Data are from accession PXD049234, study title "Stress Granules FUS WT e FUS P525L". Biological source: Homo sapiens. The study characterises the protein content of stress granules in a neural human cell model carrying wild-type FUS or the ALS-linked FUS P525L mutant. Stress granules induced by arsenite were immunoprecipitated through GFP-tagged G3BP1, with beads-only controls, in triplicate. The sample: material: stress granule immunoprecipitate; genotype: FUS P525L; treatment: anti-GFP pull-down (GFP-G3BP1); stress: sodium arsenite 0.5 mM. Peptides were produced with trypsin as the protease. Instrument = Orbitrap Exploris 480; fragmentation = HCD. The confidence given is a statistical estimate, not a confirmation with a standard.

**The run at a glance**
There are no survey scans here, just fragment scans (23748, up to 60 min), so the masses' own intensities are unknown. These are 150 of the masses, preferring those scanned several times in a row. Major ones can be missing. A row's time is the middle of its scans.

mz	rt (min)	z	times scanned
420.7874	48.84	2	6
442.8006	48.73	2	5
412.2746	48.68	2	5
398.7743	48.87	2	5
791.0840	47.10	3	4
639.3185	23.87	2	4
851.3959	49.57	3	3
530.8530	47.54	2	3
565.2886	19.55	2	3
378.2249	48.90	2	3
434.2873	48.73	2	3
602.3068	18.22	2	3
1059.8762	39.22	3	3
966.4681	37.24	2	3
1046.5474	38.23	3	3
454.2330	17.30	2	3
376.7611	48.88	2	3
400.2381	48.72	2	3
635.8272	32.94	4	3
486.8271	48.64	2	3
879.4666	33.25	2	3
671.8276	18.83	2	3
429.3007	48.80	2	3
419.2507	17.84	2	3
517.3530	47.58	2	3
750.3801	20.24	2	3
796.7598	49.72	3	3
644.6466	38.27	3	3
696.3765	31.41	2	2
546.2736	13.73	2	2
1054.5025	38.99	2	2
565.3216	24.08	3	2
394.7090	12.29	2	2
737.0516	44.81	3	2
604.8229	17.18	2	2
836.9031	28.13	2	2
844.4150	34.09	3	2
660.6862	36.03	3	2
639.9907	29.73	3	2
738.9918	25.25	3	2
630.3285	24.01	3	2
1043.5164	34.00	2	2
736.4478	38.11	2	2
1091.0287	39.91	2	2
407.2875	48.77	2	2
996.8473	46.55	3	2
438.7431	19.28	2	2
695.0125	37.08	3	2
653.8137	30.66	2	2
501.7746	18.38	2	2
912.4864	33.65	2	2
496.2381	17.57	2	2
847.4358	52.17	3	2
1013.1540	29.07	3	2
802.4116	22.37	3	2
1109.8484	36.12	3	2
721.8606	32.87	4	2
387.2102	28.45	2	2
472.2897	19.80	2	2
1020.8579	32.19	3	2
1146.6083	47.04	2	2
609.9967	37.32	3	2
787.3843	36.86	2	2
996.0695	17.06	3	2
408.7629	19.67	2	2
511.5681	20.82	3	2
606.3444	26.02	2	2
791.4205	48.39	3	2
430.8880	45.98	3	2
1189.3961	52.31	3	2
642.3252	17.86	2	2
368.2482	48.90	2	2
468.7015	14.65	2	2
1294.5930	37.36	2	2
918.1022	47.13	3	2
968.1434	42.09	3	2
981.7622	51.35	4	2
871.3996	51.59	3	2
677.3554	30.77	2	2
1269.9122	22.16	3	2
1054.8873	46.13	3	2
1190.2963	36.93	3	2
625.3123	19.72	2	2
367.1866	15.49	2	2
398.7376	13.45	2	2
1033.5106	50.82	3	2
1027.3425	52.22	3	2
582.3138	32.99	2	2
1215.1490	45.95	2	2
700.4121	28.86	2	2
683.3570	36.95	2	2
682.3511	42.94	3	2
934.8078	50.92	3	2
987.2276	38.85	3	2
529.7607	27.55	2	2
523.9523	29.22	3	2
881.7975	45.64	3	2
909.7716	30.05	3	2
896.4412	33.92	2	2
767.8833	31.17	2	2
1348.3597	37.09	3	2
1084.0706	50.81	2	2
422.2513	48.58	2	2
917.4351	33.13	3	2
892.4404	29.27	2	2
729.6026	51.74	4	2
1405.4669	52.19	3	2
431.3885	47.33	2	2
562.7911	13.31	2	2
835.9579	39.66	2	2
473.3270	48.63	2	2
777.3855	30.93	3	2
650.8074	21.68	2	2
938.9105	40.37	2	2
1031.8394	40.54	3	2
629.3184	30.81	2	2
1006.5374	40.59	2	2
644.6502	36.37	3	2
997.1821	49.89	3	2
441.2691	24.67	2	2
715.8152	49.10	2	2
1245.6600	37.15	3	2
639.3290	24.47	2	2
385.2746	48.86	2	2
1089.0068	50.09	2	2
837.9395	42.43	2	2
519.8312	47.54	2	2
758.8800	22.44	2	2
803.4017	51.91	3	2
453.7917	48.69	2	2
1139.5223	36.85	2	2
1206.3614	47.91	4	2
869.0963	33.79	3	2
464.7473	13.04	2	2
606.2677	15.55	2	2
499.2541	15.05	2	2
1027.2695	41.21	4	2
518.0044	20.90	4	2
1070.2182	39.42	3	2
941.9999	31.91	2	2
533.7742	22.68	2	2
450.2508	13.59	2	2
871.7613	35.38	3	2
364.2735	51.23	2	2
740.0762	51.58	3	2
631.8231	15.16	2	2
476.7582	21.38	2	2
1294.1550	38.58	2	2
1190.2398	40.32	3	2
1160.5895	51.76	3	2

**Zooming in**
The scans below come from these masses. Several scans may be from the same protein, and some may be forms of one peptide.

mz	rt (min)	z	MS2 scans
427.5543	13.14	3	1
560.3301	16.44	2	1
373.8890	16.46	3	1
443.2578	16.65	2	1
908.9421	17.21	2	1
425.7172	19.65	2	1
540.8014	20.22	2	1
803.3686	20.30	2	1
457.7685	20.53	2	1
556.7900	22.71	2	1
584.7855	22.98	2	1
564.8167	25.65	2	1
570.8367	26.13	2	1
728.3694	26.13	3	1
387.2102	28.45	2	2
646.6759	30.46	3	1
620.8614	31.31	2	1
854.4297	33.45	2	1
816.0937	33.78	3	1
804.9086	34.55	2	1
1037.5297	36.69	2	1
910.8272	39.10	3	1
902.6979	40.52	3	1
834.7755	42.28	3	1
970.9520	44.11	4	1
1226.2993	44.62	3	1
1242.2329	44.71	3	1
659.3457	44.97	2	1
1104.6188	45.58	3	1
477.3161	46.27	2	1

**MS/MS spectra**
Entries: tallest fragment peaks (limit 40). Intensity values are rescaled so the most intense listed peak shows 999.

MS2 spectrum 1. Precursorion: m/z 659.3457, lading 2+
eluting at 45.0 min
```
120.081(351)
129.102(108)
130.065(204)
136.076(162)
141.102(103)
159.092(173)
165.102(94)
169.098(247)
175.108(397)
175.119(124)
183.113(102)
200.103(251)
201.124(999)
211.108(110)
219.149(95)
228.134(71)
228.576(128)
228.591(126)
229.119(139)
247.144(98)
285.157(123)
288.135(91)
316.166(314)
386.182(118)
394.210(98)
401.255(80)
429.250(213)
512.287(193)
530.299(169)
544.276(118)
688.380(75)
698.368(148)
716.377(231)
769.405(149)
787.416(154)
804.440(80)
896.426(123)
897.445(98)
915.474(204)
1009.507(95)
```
Assignment: DIPAFLTWAQVG (strong)
Peak labels:
175.108 y2 +VG
229.119 b2 +DI
544.276 b5 +PAF
285.157 y3-H2O
211.108 b2-H2O
201.124 a2
316.166 int(PAF)
386.182 int(WAQ)
429.250 int(IPAF)
530.299 int(PAFLT)
716.377 int(PAFLTW)
120.081 F immonium
159.092 W immonium

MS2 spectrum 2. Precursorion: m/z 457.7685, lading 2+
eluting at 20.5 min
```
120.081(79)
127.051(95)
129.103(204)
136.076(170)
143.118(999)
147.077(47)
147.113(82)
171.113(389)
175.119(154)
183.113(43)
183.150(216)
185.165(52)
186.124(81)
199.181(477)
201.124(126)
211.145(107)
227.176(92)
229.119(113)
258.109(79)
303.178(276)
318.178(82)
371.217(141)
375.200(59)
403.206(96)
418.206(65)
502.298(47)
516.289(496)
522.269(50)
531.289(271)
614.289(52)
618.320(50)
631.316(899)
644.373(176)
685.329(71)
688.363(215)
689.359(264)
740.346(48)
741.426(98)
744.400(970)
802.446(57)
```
Assignment: LLGEEVVR (very weak) / LIGEALGKN (very weak)
The evidence is split between these peptides.
Peak labels (first sequence):
175.119 y1 +R
502.298 y4 +EVV
688.363 y6 +GE
227.176 b2 +LL
199.181 a2
Probable second peptide in the scan: GDPLLDQR, charge 2, m/z 457.24; its peaks: y2 303.178, y3 418.206, y4 531.289, y5 644.373, y6 741.426

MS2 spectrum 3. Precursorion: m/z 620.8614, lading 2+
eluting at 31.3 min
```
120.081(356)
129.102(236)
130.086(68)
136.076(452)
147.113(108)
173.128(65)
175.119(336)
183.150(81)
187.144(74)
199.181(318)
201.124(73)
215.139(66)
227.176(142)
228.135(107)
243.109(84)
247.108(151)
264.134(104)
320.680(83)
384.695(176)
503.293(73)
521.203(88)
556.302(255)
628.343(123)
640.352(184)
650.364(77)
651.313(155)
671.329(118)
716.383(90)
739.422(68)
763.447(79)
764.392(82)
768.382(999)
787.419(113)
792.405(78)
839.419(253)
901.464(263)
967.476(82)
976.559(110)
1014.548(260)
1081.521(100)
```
Assignment: LIINANAVAWR (very strong)
Peak labels:
175.119 y1 +R
716.383 y6
787.419 y7 +A
901.464 y8 +N
1014.548 y9 +I
227.176 b2 +LI
199.181 a2
Probable second peptide in the scan: APIRPDIVNFVHTNLR, charge 3, m/z 621.35; its peaks: y4 503.293, y5 640.352, b6 650.364, y6 739.422, b7 763.447, b9 976.559

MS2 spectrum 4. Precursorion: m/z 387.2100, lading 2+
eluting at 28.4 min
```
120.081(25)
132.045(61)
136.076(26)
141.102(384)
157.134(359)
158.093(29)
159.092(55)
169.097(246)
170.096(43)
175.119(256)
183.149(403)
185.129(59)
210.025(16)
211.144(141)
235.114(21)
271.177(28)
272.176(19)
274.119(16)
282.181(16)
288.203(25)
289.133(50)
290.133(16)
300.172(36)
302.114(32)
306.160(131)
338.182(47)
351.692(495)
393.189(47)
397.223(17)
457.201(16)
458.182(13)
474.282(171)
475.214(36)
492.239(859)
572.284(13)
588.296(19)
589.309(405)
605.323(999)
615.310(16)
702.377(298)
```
Assignment: APESTLR (weak)
Peak labels:
175.119 y1 +R
288.203 y2 +L
605.323 y5 +EST
702.377 y6 +P
351.692 y6++
169.097 b2 +AP
158.093 y1-NH3
271.177 y2-NH3
588.296 y5-NH3
141.102 a2

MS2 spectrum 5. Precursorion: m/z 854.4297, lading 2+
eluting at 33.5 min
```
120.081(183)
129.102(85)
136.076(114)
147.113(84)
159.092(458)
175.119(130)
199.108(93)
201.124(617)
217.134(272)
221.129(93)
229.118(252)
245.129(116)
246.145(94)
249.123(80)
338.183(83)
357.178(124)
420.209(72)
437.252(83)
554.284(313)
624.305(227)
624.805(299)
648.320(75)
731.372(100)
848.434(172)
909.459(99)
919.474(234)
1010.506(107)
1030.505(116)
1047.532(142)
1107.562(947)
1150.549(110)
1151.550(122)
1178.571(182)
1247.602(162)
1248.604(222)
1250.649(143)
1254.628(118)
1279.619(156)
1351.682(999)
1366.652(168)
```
Assignment: DLQPFPTC[Carbamidomethyl]QALVYR (very strong)
Peak labels:
175.119 y1 +R
338.183 y2 +Y
437.252 y3 +V
909.459 y7
1010.506 y8 +T
1107.562 y9 +P
554.284 y9++
1254.628 y10 +F
1351.682 y11 +P
229.118 b2 +DL
357.178 b3 +Q
731.372 y12-H2O++
201.124 a2
199.108 int(PT)
217.134 int(PF-CO)
245.129 int(PF)
120.081 F immonium
136.076 Y immonium
Probable second peptide in the scan: VGWSTMQASLDLGTDK, charge 2, m/z 854.91; its peaks: y1 147.113, y4 420.209, y6 648.320, y8 848.434, y9 919.474, y10 1047.532, y11 1178.571, y12 1279.619, y13 1366.652

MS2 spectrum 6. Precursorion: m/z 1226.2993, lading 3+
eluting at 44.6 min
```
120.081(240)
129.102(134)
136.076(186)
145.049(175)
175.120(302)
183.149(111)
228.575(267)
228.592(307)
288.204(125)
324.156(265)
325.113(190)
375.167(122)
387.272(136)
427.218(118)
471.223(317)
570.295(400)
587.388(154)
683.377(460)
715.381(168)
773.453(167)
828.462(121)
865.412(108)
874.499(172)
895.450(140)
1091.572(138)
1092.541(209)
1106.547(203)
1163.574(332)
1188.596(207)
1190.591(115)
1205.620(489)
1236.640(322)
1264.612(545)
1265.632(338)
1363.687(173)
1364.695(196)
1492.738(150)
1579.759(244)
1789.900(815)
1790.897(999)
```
Assignment: LLNPNYIYDVPPEFVIPLSEVTC[Carbamidomethyl]ETGETVVLR (very strong)
Peak labels:
175.120 y1 +R
288.204 y2 +L
387.272 y3 +V
587.388 y5 +TV
773.453 y7 +GE
874.499 y8 +T
1163.574 y10 +C[Carbamidomethyl]E
1264.612 y11 +T
1363.687 y12 +V
1492.738 y13 +E
1579.759 y14 +S
1789.900 y16 +PL
895.450 y16++
1236.640 y22++
715.381 b6
828.462 b7 +I
1106.547 b9 +YD
1205.620 b10 +V
1188.596 b10-NH3
324.156 int(PPE)
375.167 int(PNY)
427.218 int(PLSE)
471.223 int(PPEF)
570.295 int(PPEFV)
683.377 int(PPEFVI)
120.081 F immonium
136.076 Y immonium
1364.695 y12 iso1
1790.897 y16 iso1

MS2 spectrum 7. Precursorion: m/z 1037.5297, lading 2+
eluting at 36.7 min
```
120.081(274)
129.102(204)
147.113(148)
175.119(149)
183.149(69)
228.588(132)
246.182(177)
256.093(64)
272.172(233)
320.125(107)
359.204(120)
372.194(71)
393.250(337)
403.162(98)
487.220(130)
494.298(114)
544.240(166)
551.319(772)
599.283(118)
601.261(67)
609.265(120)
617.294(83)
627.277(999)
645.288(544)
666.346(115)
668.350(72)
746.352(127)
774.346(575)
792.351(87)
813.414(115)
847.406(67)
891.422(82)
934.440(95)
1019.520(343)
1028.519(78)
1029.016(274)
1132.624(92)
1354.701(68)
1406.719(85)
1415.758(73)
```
Assignment: RVPNSNPPEYEFLWGLR (weak)
Peak labels:
175.119 y1 +R
1406.719 y11
668.350 b6
1028.519 precursor-H2O++
1029.016 precursor-NH3++
120.081 F immonium

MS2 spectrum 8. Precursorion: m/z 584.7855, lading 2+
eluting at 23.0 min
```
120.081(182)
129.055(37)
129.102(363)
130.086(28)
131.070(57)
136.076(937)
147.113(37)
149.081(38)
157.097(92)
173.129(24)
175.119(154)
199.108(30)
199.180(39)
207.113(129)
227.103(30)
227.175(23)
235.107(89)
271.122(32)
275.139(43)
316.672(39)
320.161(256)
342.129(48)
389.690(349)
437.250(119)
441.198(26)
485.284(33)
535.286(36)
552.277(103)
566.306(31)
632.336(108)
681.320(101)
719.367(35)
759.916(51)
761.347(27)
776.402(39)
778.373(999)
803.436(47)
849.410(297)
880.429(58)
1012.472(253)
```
Assignment: GVYAPEDVYR (very strong)
Peak labels:
175.119 y1 +R
437.250 y3 +VY
552.277 y4 +D
681.320 y5 +E
778.373 y6 +P
389.690 y6++
849.410 y7 +A
1012.472 y8 +Y
157.097 b2 +GV
320.161 b3 +Y
761.347 y6-NH3
129.102 a2
199.108 int(PE-CO)
207.113 int(YA-CO)
227.103 int(PE)
235.107 int(YA)
342.129 int(PED)
441.198 int(PEDV)
136.076 Y immonium

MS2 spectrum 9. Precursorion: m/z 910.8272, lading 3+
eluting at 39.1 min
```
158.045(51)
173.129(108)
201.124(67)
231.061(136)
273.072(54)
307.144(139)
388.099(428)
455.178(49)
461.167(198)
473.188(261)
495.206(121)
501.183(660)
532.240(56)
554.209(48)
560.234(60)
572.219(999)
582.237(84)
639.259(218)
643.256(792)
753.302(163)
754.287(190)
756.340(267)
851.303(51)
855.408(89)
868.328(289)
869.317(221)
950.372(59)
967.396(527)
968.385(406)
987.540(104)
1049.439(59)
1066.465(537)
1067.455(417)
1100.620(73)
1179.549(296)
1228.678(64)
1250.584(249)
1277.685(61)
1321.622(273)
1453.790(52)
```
Assignment: TVTELILQHQNPQQLSANLWAAVR (weak)
Peak labels:
987.540 y9
1100.620 y10 +L
1228.678 y11 +Q
1453.790 y13 +PQ
201.124 b2 +TV
1277.685 b11
173.129 a2

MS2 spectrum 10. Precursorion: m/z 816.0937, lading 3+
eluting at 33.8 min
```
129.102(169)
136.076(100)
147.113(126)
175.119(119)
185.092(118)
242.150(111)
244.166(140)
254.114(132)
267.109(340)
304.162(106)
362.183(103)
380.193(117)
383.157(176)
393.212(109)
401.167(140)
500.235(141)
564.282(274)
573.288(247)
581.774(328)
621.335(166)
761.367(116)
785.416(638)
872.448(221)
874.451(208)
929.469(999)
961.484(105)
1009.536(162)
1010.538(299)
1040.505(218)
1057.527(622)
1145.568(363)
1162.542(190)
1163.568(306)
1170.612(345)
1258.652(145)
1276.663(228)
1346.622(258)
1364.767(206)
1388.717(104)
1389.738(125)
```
Assignment: KSDITSELSTTIIQGSPAALEER (very strong)
Peak labels:
175.119 y1 +R
304.162 y2 +E
785.416 y7
393.212 y7++
872.448 y8 +S
929.469 y9 +G
1057.527 y10 +Q
1170.612 y11 +I
761.367 b7
874.451 b8 +L
961.484 b9 +S
1276.663 b12 +TTI
1389.738 b13 +I
1040.505 y10-NH3
1145.568 b11-H2O
573.288 b11-H2O++
1258.652 b12-H2O
185.092 int(SP)
242.150 int(IQ)

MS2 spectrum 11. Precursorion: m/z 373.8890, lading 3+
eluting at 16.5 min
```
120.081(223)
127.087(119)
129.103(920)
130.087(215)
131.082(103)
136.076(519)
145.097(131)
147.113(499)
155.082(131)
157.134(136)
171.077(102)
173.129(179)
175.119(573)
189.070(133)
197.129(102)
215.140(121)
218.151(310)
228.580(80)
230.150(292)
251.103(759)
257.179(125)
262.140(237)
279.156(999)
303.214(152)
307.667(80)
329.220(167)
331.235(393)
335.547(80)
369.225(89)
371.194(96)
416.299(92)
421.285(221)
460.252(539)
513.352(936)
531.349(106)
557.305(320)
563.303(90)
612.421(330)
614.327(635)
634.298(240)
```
Assignment: DYTKVPIKR (very strong)
Peak labels:
175.119 y1 +R
303.214 y2 +K
416.299 y3 +I
513.352 y4 +P
257.179 y4++
612.421 y5 +V
421.285 y7++ +TK
335.547 y8+++ +Y
251.103 a2
329.220 int(TKV)
136.076 Y immonium

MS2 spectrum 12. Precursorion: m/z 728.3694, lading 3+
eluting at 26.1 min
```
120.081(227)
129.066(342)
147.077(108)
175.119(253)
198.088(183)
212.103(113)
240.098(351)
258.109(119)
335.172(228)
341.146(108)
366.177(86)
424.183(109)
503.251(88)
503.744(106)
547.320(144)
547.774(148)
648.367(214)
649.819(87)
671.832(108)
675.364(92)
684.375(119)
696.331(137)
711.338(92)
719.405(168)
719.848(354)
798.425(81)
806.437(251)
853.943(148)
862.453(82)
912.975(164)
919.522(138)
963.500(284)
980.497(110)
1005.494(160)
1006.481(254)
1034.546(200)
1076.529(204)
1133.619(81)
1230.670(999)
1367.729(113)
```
Assignment: EQTTQDIHPVDLSATSVSVR (very strong)
Peak labels:
175.119 y1 +R
547.320 y5
648.367 y6 +T
719.405 y7 +A
806.437 y8 +S
919.522 y9 +L
1034.546 y10 +D
1133.619 y11 +V
1230.670 y12 +P
1367.729 y13 +H
798.425 y15++ +DI
862.453 y16++ +Q
912.975 y17++ +T
963.500 y18++ +T
258.109 b2 +EQ
675.364 y13-H2O++
853.943 y16-NH3++
240.098 b2-H2O
341.146 b3-H2O
366.177 int(DIH)

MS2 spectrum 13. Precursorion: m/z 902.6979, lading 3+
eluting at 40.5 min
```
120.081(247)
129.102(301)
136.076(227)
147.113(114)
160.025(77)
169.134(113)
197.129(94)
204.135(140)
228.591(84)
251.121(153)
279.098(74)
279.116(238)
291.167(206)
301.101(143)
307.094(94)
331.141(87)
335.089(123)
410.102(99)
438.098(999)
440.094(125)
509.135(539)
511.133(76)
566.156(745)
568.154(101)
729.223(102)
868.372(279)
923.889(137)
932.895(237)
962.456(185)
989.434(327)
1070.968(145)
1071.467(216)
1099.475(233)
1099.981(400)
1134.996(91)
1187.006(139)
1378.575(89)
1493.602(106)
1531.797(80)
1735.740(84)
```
Assignment: no reliable match

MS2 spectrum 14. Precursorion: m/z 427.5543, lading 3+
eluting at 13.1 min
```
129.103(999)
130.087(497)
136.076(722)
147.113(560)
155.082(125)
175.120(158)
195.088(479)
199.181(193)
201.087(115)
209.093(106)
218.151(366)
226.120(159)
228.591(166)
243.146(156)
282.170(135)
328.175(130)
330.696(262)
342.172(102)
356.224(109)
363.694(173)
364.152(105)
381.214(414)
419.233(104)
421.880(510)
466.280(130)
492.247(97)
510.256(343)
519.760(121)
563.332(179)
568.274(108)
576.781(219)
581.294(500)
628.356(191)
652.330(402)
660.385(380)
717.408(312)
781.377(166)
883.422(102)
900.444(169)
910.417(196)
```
Assignment: KNKEEAAEYAK (very strong)
Peak labels:
147.113 y1 +K
218.151 y2 +A
381.214 y3 +Y
510.256 y4 +E
581.294 y5 +A
652.330 y6 +A
781.377 y7 +E
910.417 y8 +E
519.760 y9++ +K
576.781 y10++ +N
243.146 b2 +KN
900.444 b8
129.103 y1-H2O
130.087 y1-NH3
492.247 y4-H2O
568.274 y10-NH3++
226.120 b2-NH3
342.172 b6-NH3++
883.422 b8-NH3
421.880 precursor-NH3+++
201.087 int(EA)
364.152 int(AEY)
136.076 Y immonium

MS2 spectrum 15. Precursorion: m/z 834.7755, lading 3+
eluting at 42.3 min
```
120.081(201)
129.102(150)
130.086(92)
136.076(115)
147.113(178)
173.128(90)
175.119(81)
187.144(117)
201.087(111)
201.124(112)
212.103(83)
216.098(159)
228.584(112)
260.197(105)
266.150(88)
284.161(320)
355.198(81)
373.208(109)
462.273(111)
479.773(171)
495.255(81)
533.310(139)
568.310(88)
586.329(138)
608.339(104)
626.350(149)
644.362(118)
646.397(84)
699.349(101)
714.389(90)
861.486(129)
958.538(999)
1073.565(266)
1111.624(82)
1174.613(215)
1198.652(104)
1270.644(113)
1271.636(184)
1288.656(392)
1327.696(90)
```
Assignment: ISTIASAIAEASVNTDPSQLAAMIK (strong)
Peak labels:
147.113 y1 +K
260.197 y2 +I
462.273 y4 +AM
533.310 y5 +A
646.397 y6 +L
861.486 y8 +SQ
958.538 y9 +P
479.773 y9++
1073.565 y10 +D
1174.613 y11 +T
1288.656 y12 +N
201.124 b2 +IS
644.362 b7
129.102 y1-H2O
130.086 y1-NH3
1270.644 y12-H2O
1271.636 y12-NH3
284.161 b3-H2O
626.350 b7-H2O
173.128 a2
201.087 int(AE)
216.098 int(NT)
373.208 int(STIA)
568.310 int(PSQLAA)

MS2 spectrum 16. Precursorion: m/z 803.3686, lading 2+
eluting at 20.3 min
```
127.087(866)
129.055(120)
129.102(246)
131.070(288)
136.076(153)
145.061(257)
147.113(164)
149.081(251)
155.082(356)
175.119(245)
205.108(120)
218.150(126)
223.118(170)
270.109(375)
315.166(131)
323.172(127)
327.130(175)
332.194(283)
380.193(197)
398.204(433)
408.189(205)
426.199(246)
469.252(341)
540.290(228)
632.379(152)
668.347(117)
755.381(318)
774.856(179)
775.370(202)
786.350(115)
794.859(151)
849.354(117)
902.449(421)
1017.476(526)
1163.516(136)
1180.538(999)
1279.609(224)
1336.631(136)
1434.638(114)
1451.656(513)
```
Assignment: GPN[Deamidated]GVYDFSQAHNAK (very strong)
Peak labels:
147.113 y1 +K
218.150 y2 +A
332.194 y3 +N
469.252 y4 +H
540.290 y5 +A
668.347 y6 +Q
755.381 y7 +S
902.449 y8 +F
1017.476 y9 +D
1180.538 y10 +Y
1279.609 y11 +V
1336.631 y12 +G
1451.656 y13 +N[Deamidated]
774.856 y14++ +P
155.082 b2 +GP
270.109 b3 +N[Deamidated]
327.130 b4 +G
426.199 b5 +V
129.102 y1-H2O
315.166 y3-NH3
1163.516 y10-NH3
1434.638 y13-NH3
408.189 b5-H2O
127.087 a2
398.204 a5
794.859 precursor-NH3++
136.076 Y immonium

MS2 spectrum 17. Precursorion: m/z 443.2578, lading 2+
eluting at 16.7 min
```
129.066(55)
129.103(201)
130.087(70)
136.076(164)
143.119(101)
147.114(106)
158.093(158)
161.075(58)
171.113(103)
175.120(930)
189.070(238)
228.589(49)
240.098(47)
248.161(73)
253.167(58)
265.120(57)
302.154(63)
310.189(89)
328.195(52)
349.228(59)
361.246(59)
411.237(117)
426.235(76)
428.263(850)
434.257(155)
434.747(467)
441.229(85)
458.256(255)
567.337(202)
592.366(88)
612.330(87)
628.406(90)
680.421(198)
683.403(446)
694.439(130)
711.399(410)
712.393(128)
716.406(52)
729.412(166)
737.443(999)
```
Assignment: MGLRPGVR (very strong)
Peak labels:
175.120 y1 +R
428.263 y4 +PGV
349.228 y6++ +LR
189.070 b2 +MG
302.154 b3 +L
458.256 b4 +R
612.330 b6 +PG
711.399 b7 +V
158.093 y1-NH3
411.237 y4-NH3
567.337 y5-NH3
680.421 y6-NH3
737.443 y7-NH3
441.229 b4-NH3
161.075 a2
683.403 a7
434.257 precursor-H2O++
434.747 precursor-NH3++
143.119 int(GL-CO)
171.113 int(GL)

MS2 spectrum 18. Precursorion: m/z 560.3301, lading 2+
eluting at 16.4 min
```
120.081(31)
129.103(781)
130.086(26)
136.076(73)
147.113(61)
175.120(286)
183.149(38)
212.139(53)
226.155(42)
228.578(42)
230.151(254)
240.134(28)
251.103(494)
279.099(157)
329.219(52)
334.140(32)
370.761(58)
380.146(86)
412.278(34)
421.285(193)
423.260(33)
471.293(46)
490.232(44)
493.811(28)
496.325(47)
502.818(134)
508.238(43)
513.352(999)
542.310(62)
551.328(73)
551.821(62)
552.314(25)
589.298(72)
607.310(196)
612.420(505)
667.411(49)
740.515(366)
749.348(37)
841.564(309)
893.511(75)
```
Same neutral mass as scan 11, at another charge and at about the same time. The peaks in common include scan 11's y1, y4, y5 and y7++.
Assignment: DYTKVPIKR (very strong)
Peak labels:
175.120 y1 +R
513.352 y4 +PIK
612.420 y5 +V
740.515 y6 +K
370.761 y6++
841.564 y7 +T
421.285 y7++
502.818 y8++ +Y
279.099 b2 +DY
380.146 b3 +T
508.238 b4 +K
607.310 b5 +V
496.325 y4-NH3
412.278 y7-H2O++
493.811 y8-H2O++
490.232 b4-H2O
589.298 b5-H2O
251.103 a2
551.328 precursor-H2O++
551.821 precursor-NH3++
212.139 int(TK-H2O)
230.151 int(TK)
329.219 int(TKV)
136.076 Y immonium

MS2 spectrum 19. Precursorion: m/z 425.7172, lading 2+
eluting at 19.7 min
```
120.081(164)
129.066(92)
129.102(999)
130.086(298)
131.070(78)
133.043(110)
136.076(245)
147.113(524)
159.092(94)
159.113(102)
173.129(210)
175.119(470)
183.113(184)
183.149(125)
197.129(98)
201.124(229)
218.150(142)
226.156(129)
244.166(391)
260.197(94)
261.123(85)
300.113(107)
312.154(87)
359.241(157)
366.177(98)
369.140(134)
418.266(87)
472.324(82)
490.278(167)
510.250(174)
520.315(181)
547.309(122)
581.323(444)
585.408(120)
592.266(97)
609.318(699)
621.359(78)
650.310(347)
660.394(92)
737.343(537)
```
Assignment: LSC[Carbamidomethyl]MLAR (strong)
Peak labels:
175.119 y1 +R
359.241 y3 +LA
490.278 y4 +M
650.310 y5 +C[Carbamidomethyl]
737.343 y6 +S
201.124 b2 +LS
183.113 b2-H2O
173.129 a2
133.043 C(cam) immonium

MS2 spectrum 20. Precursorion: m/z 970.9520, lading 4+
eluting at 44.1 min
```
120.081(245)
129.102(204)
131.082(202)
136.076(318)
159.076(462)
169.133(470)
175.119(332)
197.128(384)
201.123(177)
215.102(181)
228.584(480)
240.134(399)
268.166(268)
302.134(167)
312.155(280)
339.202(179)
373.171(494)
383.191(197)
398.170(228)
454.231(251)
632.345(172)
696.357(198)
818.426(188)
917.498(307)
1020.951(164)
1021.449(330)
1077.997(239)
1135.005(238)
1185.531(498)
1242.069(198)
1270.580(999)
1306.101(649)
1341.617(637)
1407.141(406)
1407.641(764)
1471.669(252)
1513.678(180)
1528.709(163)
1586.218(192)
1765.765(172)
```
Assignment: ASVDPVAADLEMAAGLTDIFQHDTYC[Carbamidomethyl]GDVWNTNKR (strong)
Peak labels:
175.119 y1 +R
632.345 y5
818.426 y6 +W
917.498 y7 +V
1513.678 y12
1765.765 y14 +HD
1020.951 y16++ +FQ
1135.005 y18++ +DI
1185.531 y19++ +T
1242.069 y20++ +L
1306.101 y22++ +AG
1407.141 y24++ +MA
1471.669 y25++ +E
159.076 b2 +AS
373.171 b4 +VD
240.134 b3-H2O
131.082 a2
169.133 int(PV-CO)
197.128 int(PV)
215.102 int(VD)
268.166 int(PVA)
302.134 int(SVD)
312.155 int(VDP)
339.202 int(PVAA)
383.191 int(DPVA)
454.231 int(PVAAD)
120.081 F immonium
136.076 Y immonium
1021.449 y16++ iso1
1407.641 y24++ iso1

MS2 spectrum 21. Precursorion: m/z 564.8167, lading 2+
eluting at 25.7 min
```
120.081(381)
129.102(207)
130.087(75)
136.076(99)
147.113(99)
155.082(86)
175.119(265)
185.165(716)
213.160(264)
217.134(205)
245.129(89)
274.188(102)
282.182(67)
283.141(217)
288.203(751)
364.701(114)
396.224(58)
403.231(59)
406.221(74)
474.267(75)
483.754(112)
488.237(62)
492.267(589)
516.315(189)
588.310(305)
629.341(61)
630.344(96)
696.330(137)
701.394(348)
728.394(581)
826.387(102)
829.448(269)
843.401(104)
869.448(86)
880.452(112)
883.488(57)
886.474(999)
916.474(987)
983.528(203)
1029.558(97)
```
Assignment: VLSTPDLEVR (very strong)
Peak labels:
175.119 y1 +R
274.188 y2 +V
403.231 y3 +E
516.315 y4 +L
728.394 y6 +PD
364.701 y6++
829.448 y7 +T
916.474 y8 +S
1029.558 y9 +L
213.160 b2 +VL
406.221 y7-H2O++
282.182 b3-H2O
185.165 a2

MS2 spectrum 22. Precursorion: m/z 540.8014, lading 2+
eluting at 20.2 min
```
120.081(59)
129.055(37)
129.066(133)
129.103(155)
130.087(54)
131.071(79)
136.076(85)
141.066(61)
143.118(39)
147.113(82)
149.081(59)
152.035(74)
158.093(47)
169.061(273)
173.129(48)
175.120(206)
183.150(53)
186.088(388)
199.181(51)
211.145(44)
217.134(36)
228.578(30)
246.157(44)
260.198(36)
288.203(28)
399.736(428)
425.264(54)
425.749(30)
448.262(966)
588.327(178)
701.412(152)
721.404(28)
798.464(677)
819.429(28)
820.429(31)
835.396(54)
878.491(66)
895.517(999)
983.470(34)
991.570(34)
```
Assignment: GQPPLYHLR (very strong)
Peak labels:
175.120 y1 +R
288.203 y2 +L
425.264 y3 +H
588.327 y4 +Y
701.412 y5 +L
798.464 y6 +P
399.736 y6++
895.517 y7 +P
448.262 y7++
186.088 b2 +GQ
878.491 y7-NH3
169.061 b2-NH3
158.093 a2
183.150 int(PL-CO)
211.145 int(PL)
721.404 int(PPLYHL)
136.076 Y immonium

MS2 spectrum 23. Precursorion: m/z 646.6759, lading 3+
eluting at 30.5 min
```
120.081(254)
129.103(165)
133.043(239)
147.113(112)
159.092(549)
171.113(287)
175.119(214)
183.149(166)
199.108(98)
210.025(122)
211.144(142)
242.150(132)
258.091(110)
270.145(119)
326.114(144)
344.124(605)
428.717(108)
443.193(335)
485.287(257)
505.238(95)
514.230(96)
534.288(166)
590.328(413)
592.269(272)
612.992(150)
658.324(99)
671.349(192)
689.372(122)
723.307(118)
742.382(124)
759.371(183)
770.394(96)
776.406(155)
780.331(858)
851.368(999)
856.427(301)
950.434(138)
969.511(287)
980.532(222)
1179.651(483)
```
Assignment: TPC[Carbamidomethyl]SSLLPLLNAHAATSGK (very strong)
Peak labels:
147.113 y1 +K
534.288 y6
671.349 y7 +H
742.382 y8 +A
428.717 y9++ +N
1179.651 y12 +PLL
590.328 y12++
612.992 y18+++
199.108 b2 +TP
759.371 b7
856.427 b8 +P
969.511 b9 +L
129.103 y1-H2O
171.113 a2
658.324 int(PC[Carbamidomethyl]SSLL)
133.043 C(cam) immonium

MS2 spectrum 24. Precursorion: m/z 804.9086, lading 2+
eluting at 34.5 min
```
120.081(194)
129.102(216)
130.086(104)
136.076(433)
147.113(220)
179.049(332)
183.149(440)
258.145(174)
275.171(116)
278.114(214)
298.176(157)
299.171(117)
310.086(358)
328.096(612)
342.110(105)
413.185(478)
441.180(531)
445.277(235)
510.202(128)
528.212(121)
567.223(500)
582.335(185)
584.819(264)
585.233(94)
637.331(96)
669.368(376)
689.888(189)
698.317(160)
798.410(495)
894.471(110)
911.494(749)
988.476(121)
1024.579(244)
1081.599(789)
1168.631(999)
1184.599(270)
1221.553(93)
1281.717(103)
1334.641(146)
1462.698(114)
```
Assignment: C[Pyro-carbamidomethyl]SPISGLLESHGIQK (moderate)
Peak labels:
147.113 y1 +K
275.171 y2 +Q
445.277 y4 +GI
582.335 y5 +H
669.368 y6 +S
798.410 y7 +E
911.494 y8 +L
1024.579 y9 +L
1081.599 y10 +G
1168.631 y11 +S
584.819 y11++
1281.717 y12 +I
689.888 y13++ +P
328.096 b3 +C[Pyro-carbamidomethyl]SP
441.180 b4 +I
528.212 b5 +S
585.233 b6 +G
698.317 b7 +L
1221.553 b12
1334.641 b13 +I
1462.698 b14 +Q
129.102 y1-H2O
130.086 y1-NH3
258.145 y2-NH3
894.471 y8-NH3
310.086 b3-H2O
510.202 b5-H2O
567.223 b6-H2O
413.185 a4
298.176 int(SPI)
299.171 int(GIQ)

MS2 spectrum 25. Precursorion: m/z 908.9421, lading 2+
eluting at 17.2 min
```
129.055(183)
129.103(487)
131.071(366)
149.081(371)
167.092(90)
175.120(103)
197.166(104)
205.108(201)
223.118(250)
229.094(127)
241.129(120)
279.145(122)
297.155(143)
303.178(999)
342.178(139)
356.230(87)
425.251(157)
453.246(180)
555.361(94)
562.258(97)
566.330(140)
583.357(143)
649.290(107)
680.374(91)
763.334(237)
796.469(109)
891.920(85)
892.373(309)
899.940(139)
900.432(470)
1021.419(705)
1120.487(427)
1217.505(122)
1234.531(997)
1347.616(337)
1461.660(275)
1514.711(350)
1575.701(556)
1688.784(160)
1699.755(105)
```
Assignment: KINNLNVEENSSGDQR (very strong)
Peak labels:
175.120 y1 +R
303.178 y2 +Q
562.258 y5 +SGD
649.290 y6 +S
763.334 y7 +N
892.373 y8 +E
1021.419 y9 +E
1120.487 y10 +V
1234.531 y11 +N
1347.616 y12 +L
1461.660 y13 +N
1575.701 y14 +N
1688.784 y15 +I
356.230 b3 +KIN
583.357 b5 +NL
796.469 b7 +NV
1514.711 b14
1217.505 y11-NH3
453.246 b4-NH3
566.330 b5-NH3
680.374 b6-NH3
555.361 a5
899.940 precursor-H2O++
900.432 precursor-NH3++
229.094 int(NN)
342.178 int(INN)

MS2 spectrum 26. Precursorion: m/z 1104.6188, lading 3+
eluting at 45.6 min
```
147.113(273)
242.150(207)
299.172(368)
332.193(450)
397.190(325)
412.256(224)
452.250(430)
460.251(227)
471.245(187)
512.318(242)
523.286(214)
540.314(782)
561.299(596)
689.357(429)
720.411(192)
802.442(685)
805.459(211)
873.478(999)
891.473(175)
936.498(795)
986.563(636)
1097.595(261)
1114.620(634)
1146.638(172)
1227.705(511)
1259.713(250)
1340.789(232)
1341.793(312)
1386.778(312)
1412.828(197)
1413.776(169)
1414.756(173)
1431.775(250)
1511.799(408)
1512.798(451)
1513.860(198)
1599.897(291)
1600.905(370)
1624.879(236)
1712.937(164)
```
Assignment: QGLLGAPPAMPLLN[Deamidated]GPALSTALLQLALQTQGQK (very strong)
Peak labels:
147.113 y1 +K
332.193 y3 +GQ
460.251 y4 +Q
561.299 y5 +T
689.357 y6 +Q
802.442 y7 +L
873.478 y8 +A
986.563 y9 +L
1114.620 y10 +Q
1227.705 y11 +L
1340.789 y12 +L
1599.897 y15 +STA
1386.778 y27++
299.172 b3 +QGL
412.256 b4 +L
540.314 b6 +GA
805.459 b9 +PPA
936.498 b10 +M
1146.638 b12 +PL
1259.713 b13 +L
1431.775 b15 +N[Deamidated]G
1712.937 b18 +PAL
1097.595 y10-NH3
452.250 b5-NH3
523.286 b6-NH3
1511.799 b16-NH3
512.318 a6
242.150 int(LQ)
397.190 int(PPAM)
1341.793 y12 iso1
1512.798 b16-NH3 iso1
1600.905 y15 iso1

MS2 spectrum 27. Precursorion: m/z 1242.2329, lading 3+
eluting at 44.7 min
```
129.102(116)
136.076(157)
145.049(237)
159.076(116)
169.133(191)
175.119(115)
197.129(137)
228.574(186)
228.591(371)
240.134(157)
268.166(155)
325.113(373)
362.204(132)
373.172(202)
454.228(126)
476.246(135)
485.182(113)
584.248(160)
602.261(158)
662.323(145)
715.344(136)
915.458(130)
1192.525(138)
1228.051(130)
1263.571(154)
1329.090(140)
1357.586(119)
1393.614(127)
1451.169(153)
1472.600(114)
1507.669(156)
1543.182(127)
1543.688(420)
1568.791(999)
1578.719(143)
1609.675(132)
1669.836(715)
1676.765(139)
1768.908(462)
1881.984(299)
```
Against scan 20, the neutral mass is about 156.10 Da lighter. Recurring here: scan 20's b2 and b4. Shifted by that mass, divided by the ion's charge: that scan's y5 to 476.246 (y4 here), y6 to 662.323 (y5 here), y12 to 1357.586 (y11 here), y14 to 1609.675 (y13 here), y22++ to 1228.051 (y21++ here).
Assignment: ASVDPVAADLEMAAGLTDIFQHDTYC[Carbamidomethyl]GDVWNTNK (strong)
Peak labels:
362.204 y3 +TNK
476.246 y4 +N
662.323 y5 +W
1357.586 y11
1472.600 y12 +D
1609.675 y13 +H
1192.525 y20++
1228.051 y21++ +A
1263.571 y22++ +A
1329.090 y23++ +M
1393.614 y24++ +E
1507.669 y26++ +DL
1543.182 y27++ +A
1578.719 y28++ +A
1676.765 y30++ +PV
159.076 b2 +AS
373.172 b4 +VD
129.102 y1-H2O
240.134 b3-H2O
268.166 int(PVA)
454.228 int(PVAAD)
136.076 Y immonium
1543.688 y27++ iso1
Probable second peptide in the scan: EC[Carbamidomethyl]GVGVIVTPEQIEEAVEAAINR, charge 2, m/z 1242.13; its peaks: y1 175.119, b6 602.261, b7 715.344, b9 915.458, y14 1568.791, y15 1669.836, y16 1768.908, y17 1881.984

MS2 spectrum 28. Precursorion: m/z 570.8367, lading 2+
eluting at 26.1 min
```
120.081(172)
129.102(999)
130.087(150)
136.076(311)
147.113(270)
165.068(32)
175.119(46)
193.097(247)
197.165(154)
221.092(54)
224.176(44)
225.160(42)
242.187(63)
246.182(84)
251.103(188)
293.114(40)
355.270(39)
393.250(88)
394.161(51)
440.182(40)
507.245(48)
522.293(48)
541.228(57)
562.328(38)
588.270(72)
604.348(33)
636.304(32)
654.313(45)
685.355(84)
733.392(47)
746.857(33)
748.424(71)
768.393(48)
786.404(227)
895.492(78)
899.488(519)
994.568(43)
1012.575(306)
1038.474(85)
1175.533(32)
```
Assignment: KLLTYEFVK (very strong)
Peak labels:
147.113 y1 +K
246.182 y2 +V
393.250 y3 +F
522.293 y4 +E
685.355 y5 +Y
786.404 y6 +T
899.488 y7 +L
1012.575 y8 +L
242.187 b2 +KL
355.270 b3 +L
748.424 b6 +TYE
895.492 b7 +F
994.568 b8 +V
129.102 y1-H2O
130.087 y1-NH3
768.393 y6-H2O
224.176 b2-H2O
225.160 b2-NH3
562.328 precursor-NH3++
293.114 int(YE)
394.161 int(TYE)
440.182 int(YEF)
507.245 int(LTYE)
541.228 int(TYEF)
120.081 F immonium
136.076 Y immonium

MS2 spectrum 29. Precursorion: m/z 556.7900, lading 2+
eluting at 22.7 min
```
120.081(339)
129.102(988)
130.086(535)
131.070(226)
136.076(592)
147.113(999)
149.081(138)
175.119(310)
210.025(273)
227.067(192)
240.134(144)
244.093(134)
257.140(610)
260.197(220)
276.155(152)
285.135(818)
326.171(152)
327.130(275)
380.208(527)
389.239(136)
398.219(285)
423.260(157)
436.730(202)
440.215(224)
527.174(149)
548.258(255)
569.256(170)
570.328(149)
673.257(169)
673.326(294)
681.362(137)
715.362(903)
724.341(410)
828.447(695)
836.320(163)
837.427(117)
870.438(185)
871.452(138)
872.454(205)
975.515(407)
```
Assignment: HFLPNDLEK (very strong)
Peak labels:
147.113 y1 +K
276.155 y2 +E
389.239 y3 +L
715.362 y6 +PND
828.447 y7 +L
975.515 y8 +F
285.135 b2 +HF
398.219 b3 +L
724.341 b6 +PND
837.427 b7 +L
129.102 y1-H2O
130.086 y1-NH3
380.208 b3-H2O
257.140 a2
327.130 int(PND)
440.215 int(LPND)
569.256 int(PNDLE)
120.081 F immonium

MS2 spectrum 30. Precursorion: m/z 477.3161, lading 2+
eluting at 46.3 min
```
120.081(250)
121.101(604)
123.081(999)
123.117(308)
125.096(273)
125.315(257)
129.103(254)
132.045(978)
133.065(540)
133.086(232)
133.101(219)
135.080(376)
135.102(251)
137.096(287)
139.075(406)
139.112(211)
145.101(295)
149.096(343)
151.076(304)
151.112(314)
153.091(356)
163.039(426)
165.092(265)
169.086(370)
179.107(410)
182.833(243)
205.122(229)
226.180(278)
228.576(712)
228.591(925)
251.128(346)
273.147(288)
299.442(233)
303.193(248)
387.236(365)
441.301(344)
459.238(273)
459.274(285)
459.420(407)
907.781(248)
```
Assignment: unidentified

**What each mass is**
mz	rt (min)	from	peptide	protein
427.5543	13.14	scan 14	KNKEEAAEYAK	RPS6
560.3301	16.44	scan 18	DYTKVPIKR	MAGED1
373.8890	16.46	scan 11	DYTKVPIKR	MAGED1
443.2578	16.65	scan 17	MGLRPGVR	MAGED1 (or a close relative)
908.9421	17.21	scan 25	KINNLNVEENSSGDQR	MAGED1
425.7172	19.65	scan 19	LSC[Carbamidomethyl]MLAR	CEP192
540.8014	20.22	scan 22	GQPPLYHLR	MTX3
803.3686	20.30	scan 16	GPN[Deamidated]GVYDFSQAHNAK	MAGED1
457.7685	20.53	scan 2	LLGEEVVR (only a guess)	-
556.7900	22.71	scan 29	HFLPNDLEK	CEP192
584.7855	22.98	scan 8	GVYAPEDVYR	CEP192
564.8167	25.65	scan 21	VLSTPDLEVR	COPB1
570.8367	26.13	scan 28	KLLTYEFVK	MAGED1
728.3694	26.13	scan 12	EQTTQDIHPVDLSATSVSVR	CEP192
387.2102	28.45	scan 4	APESTLR (uncertain)	HAUS5, if the peptide is right
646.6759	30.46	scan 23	TPC[Carbamidomethyl]SSLLPLLNAHAATSGK	SPATS2L
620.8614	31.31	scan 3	LIINANAVAWR	CEP192
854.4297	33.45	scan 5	DLQPFPTC[Carbamidomethyl]QALVYR	BOP1
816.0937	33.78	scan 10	KSDITSELSTTIIQGSPAALEER	CEP192
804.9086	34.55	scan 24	C[Pyro-carbamidomethyl]SPISGLLESHGIQK (uncertain)	CEP192, if the peptide is right
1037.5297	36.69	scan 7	RVPNSNPPEYEFLWGLR (uncertain)	MAGED1, if the peptide is right
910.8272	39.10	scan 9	TVTELILQHQNPQQLSANLWAAVR (uncertain)	RC3H2, if the peptide is right
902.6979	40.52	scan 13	unknown	-
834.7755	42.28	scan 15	ISTIASAIAEASVNTDPSQLAAMIK	CEP192
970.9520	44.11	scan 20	ASVDPVAADLEMAAGLTDIFQHDTYC[Carbamidomethyl]GDVWNTNKR	CCDC127
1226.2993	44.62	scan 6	LLNPNYIYDVPPEFVIPLSEVTC[Carbamidomethyl]ETGETVVLR	TRIO
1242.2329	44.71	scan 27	ASVDPVAADLEMAAGLTDIFQHDTYC[Carbamidomethyl]GDVWNTNK	CCDC127
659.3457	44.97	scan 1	DIPAFLTWAQVG	SMG6
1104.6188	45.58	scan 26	QGLLGAPPAMPLLN[Deamidated]GPALSTALLQLALQTQGQK	RAVER1 (or a close relative)
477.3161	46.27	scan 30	unknown	-

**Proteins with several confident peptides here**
- Scans 3, 8, 10, 12, 15, 19 and 29: 7 peptides of Centrosomal protein of 192 kDa (CEP192, Q8TEP8). These scans cover residues 715-739, 764-772, 816-835, 1063-1085, 1534-1544, 1849-1855 and 2438-2447 of its 2537 residues. Scan 24 may belong here too.
- Scans 11, 16, 17, 18, 25 and 28: 5 peptides of Melanoma-associated antigen D1 (MAGED1, Q9Y5V3). These scans cover residues 87-101, 251-266, 486-494, 589-596 and 605-613 of its 778 residues. 1 of the peptides could also come from a close relative. Scan 7 may belong here too.
- Scans 20 and 27: 2 peptides of Coiled-coil domain-containing protein 127 (CCDC127, Q96BQ5). These scans cover residues 194-228 of its 260 residues.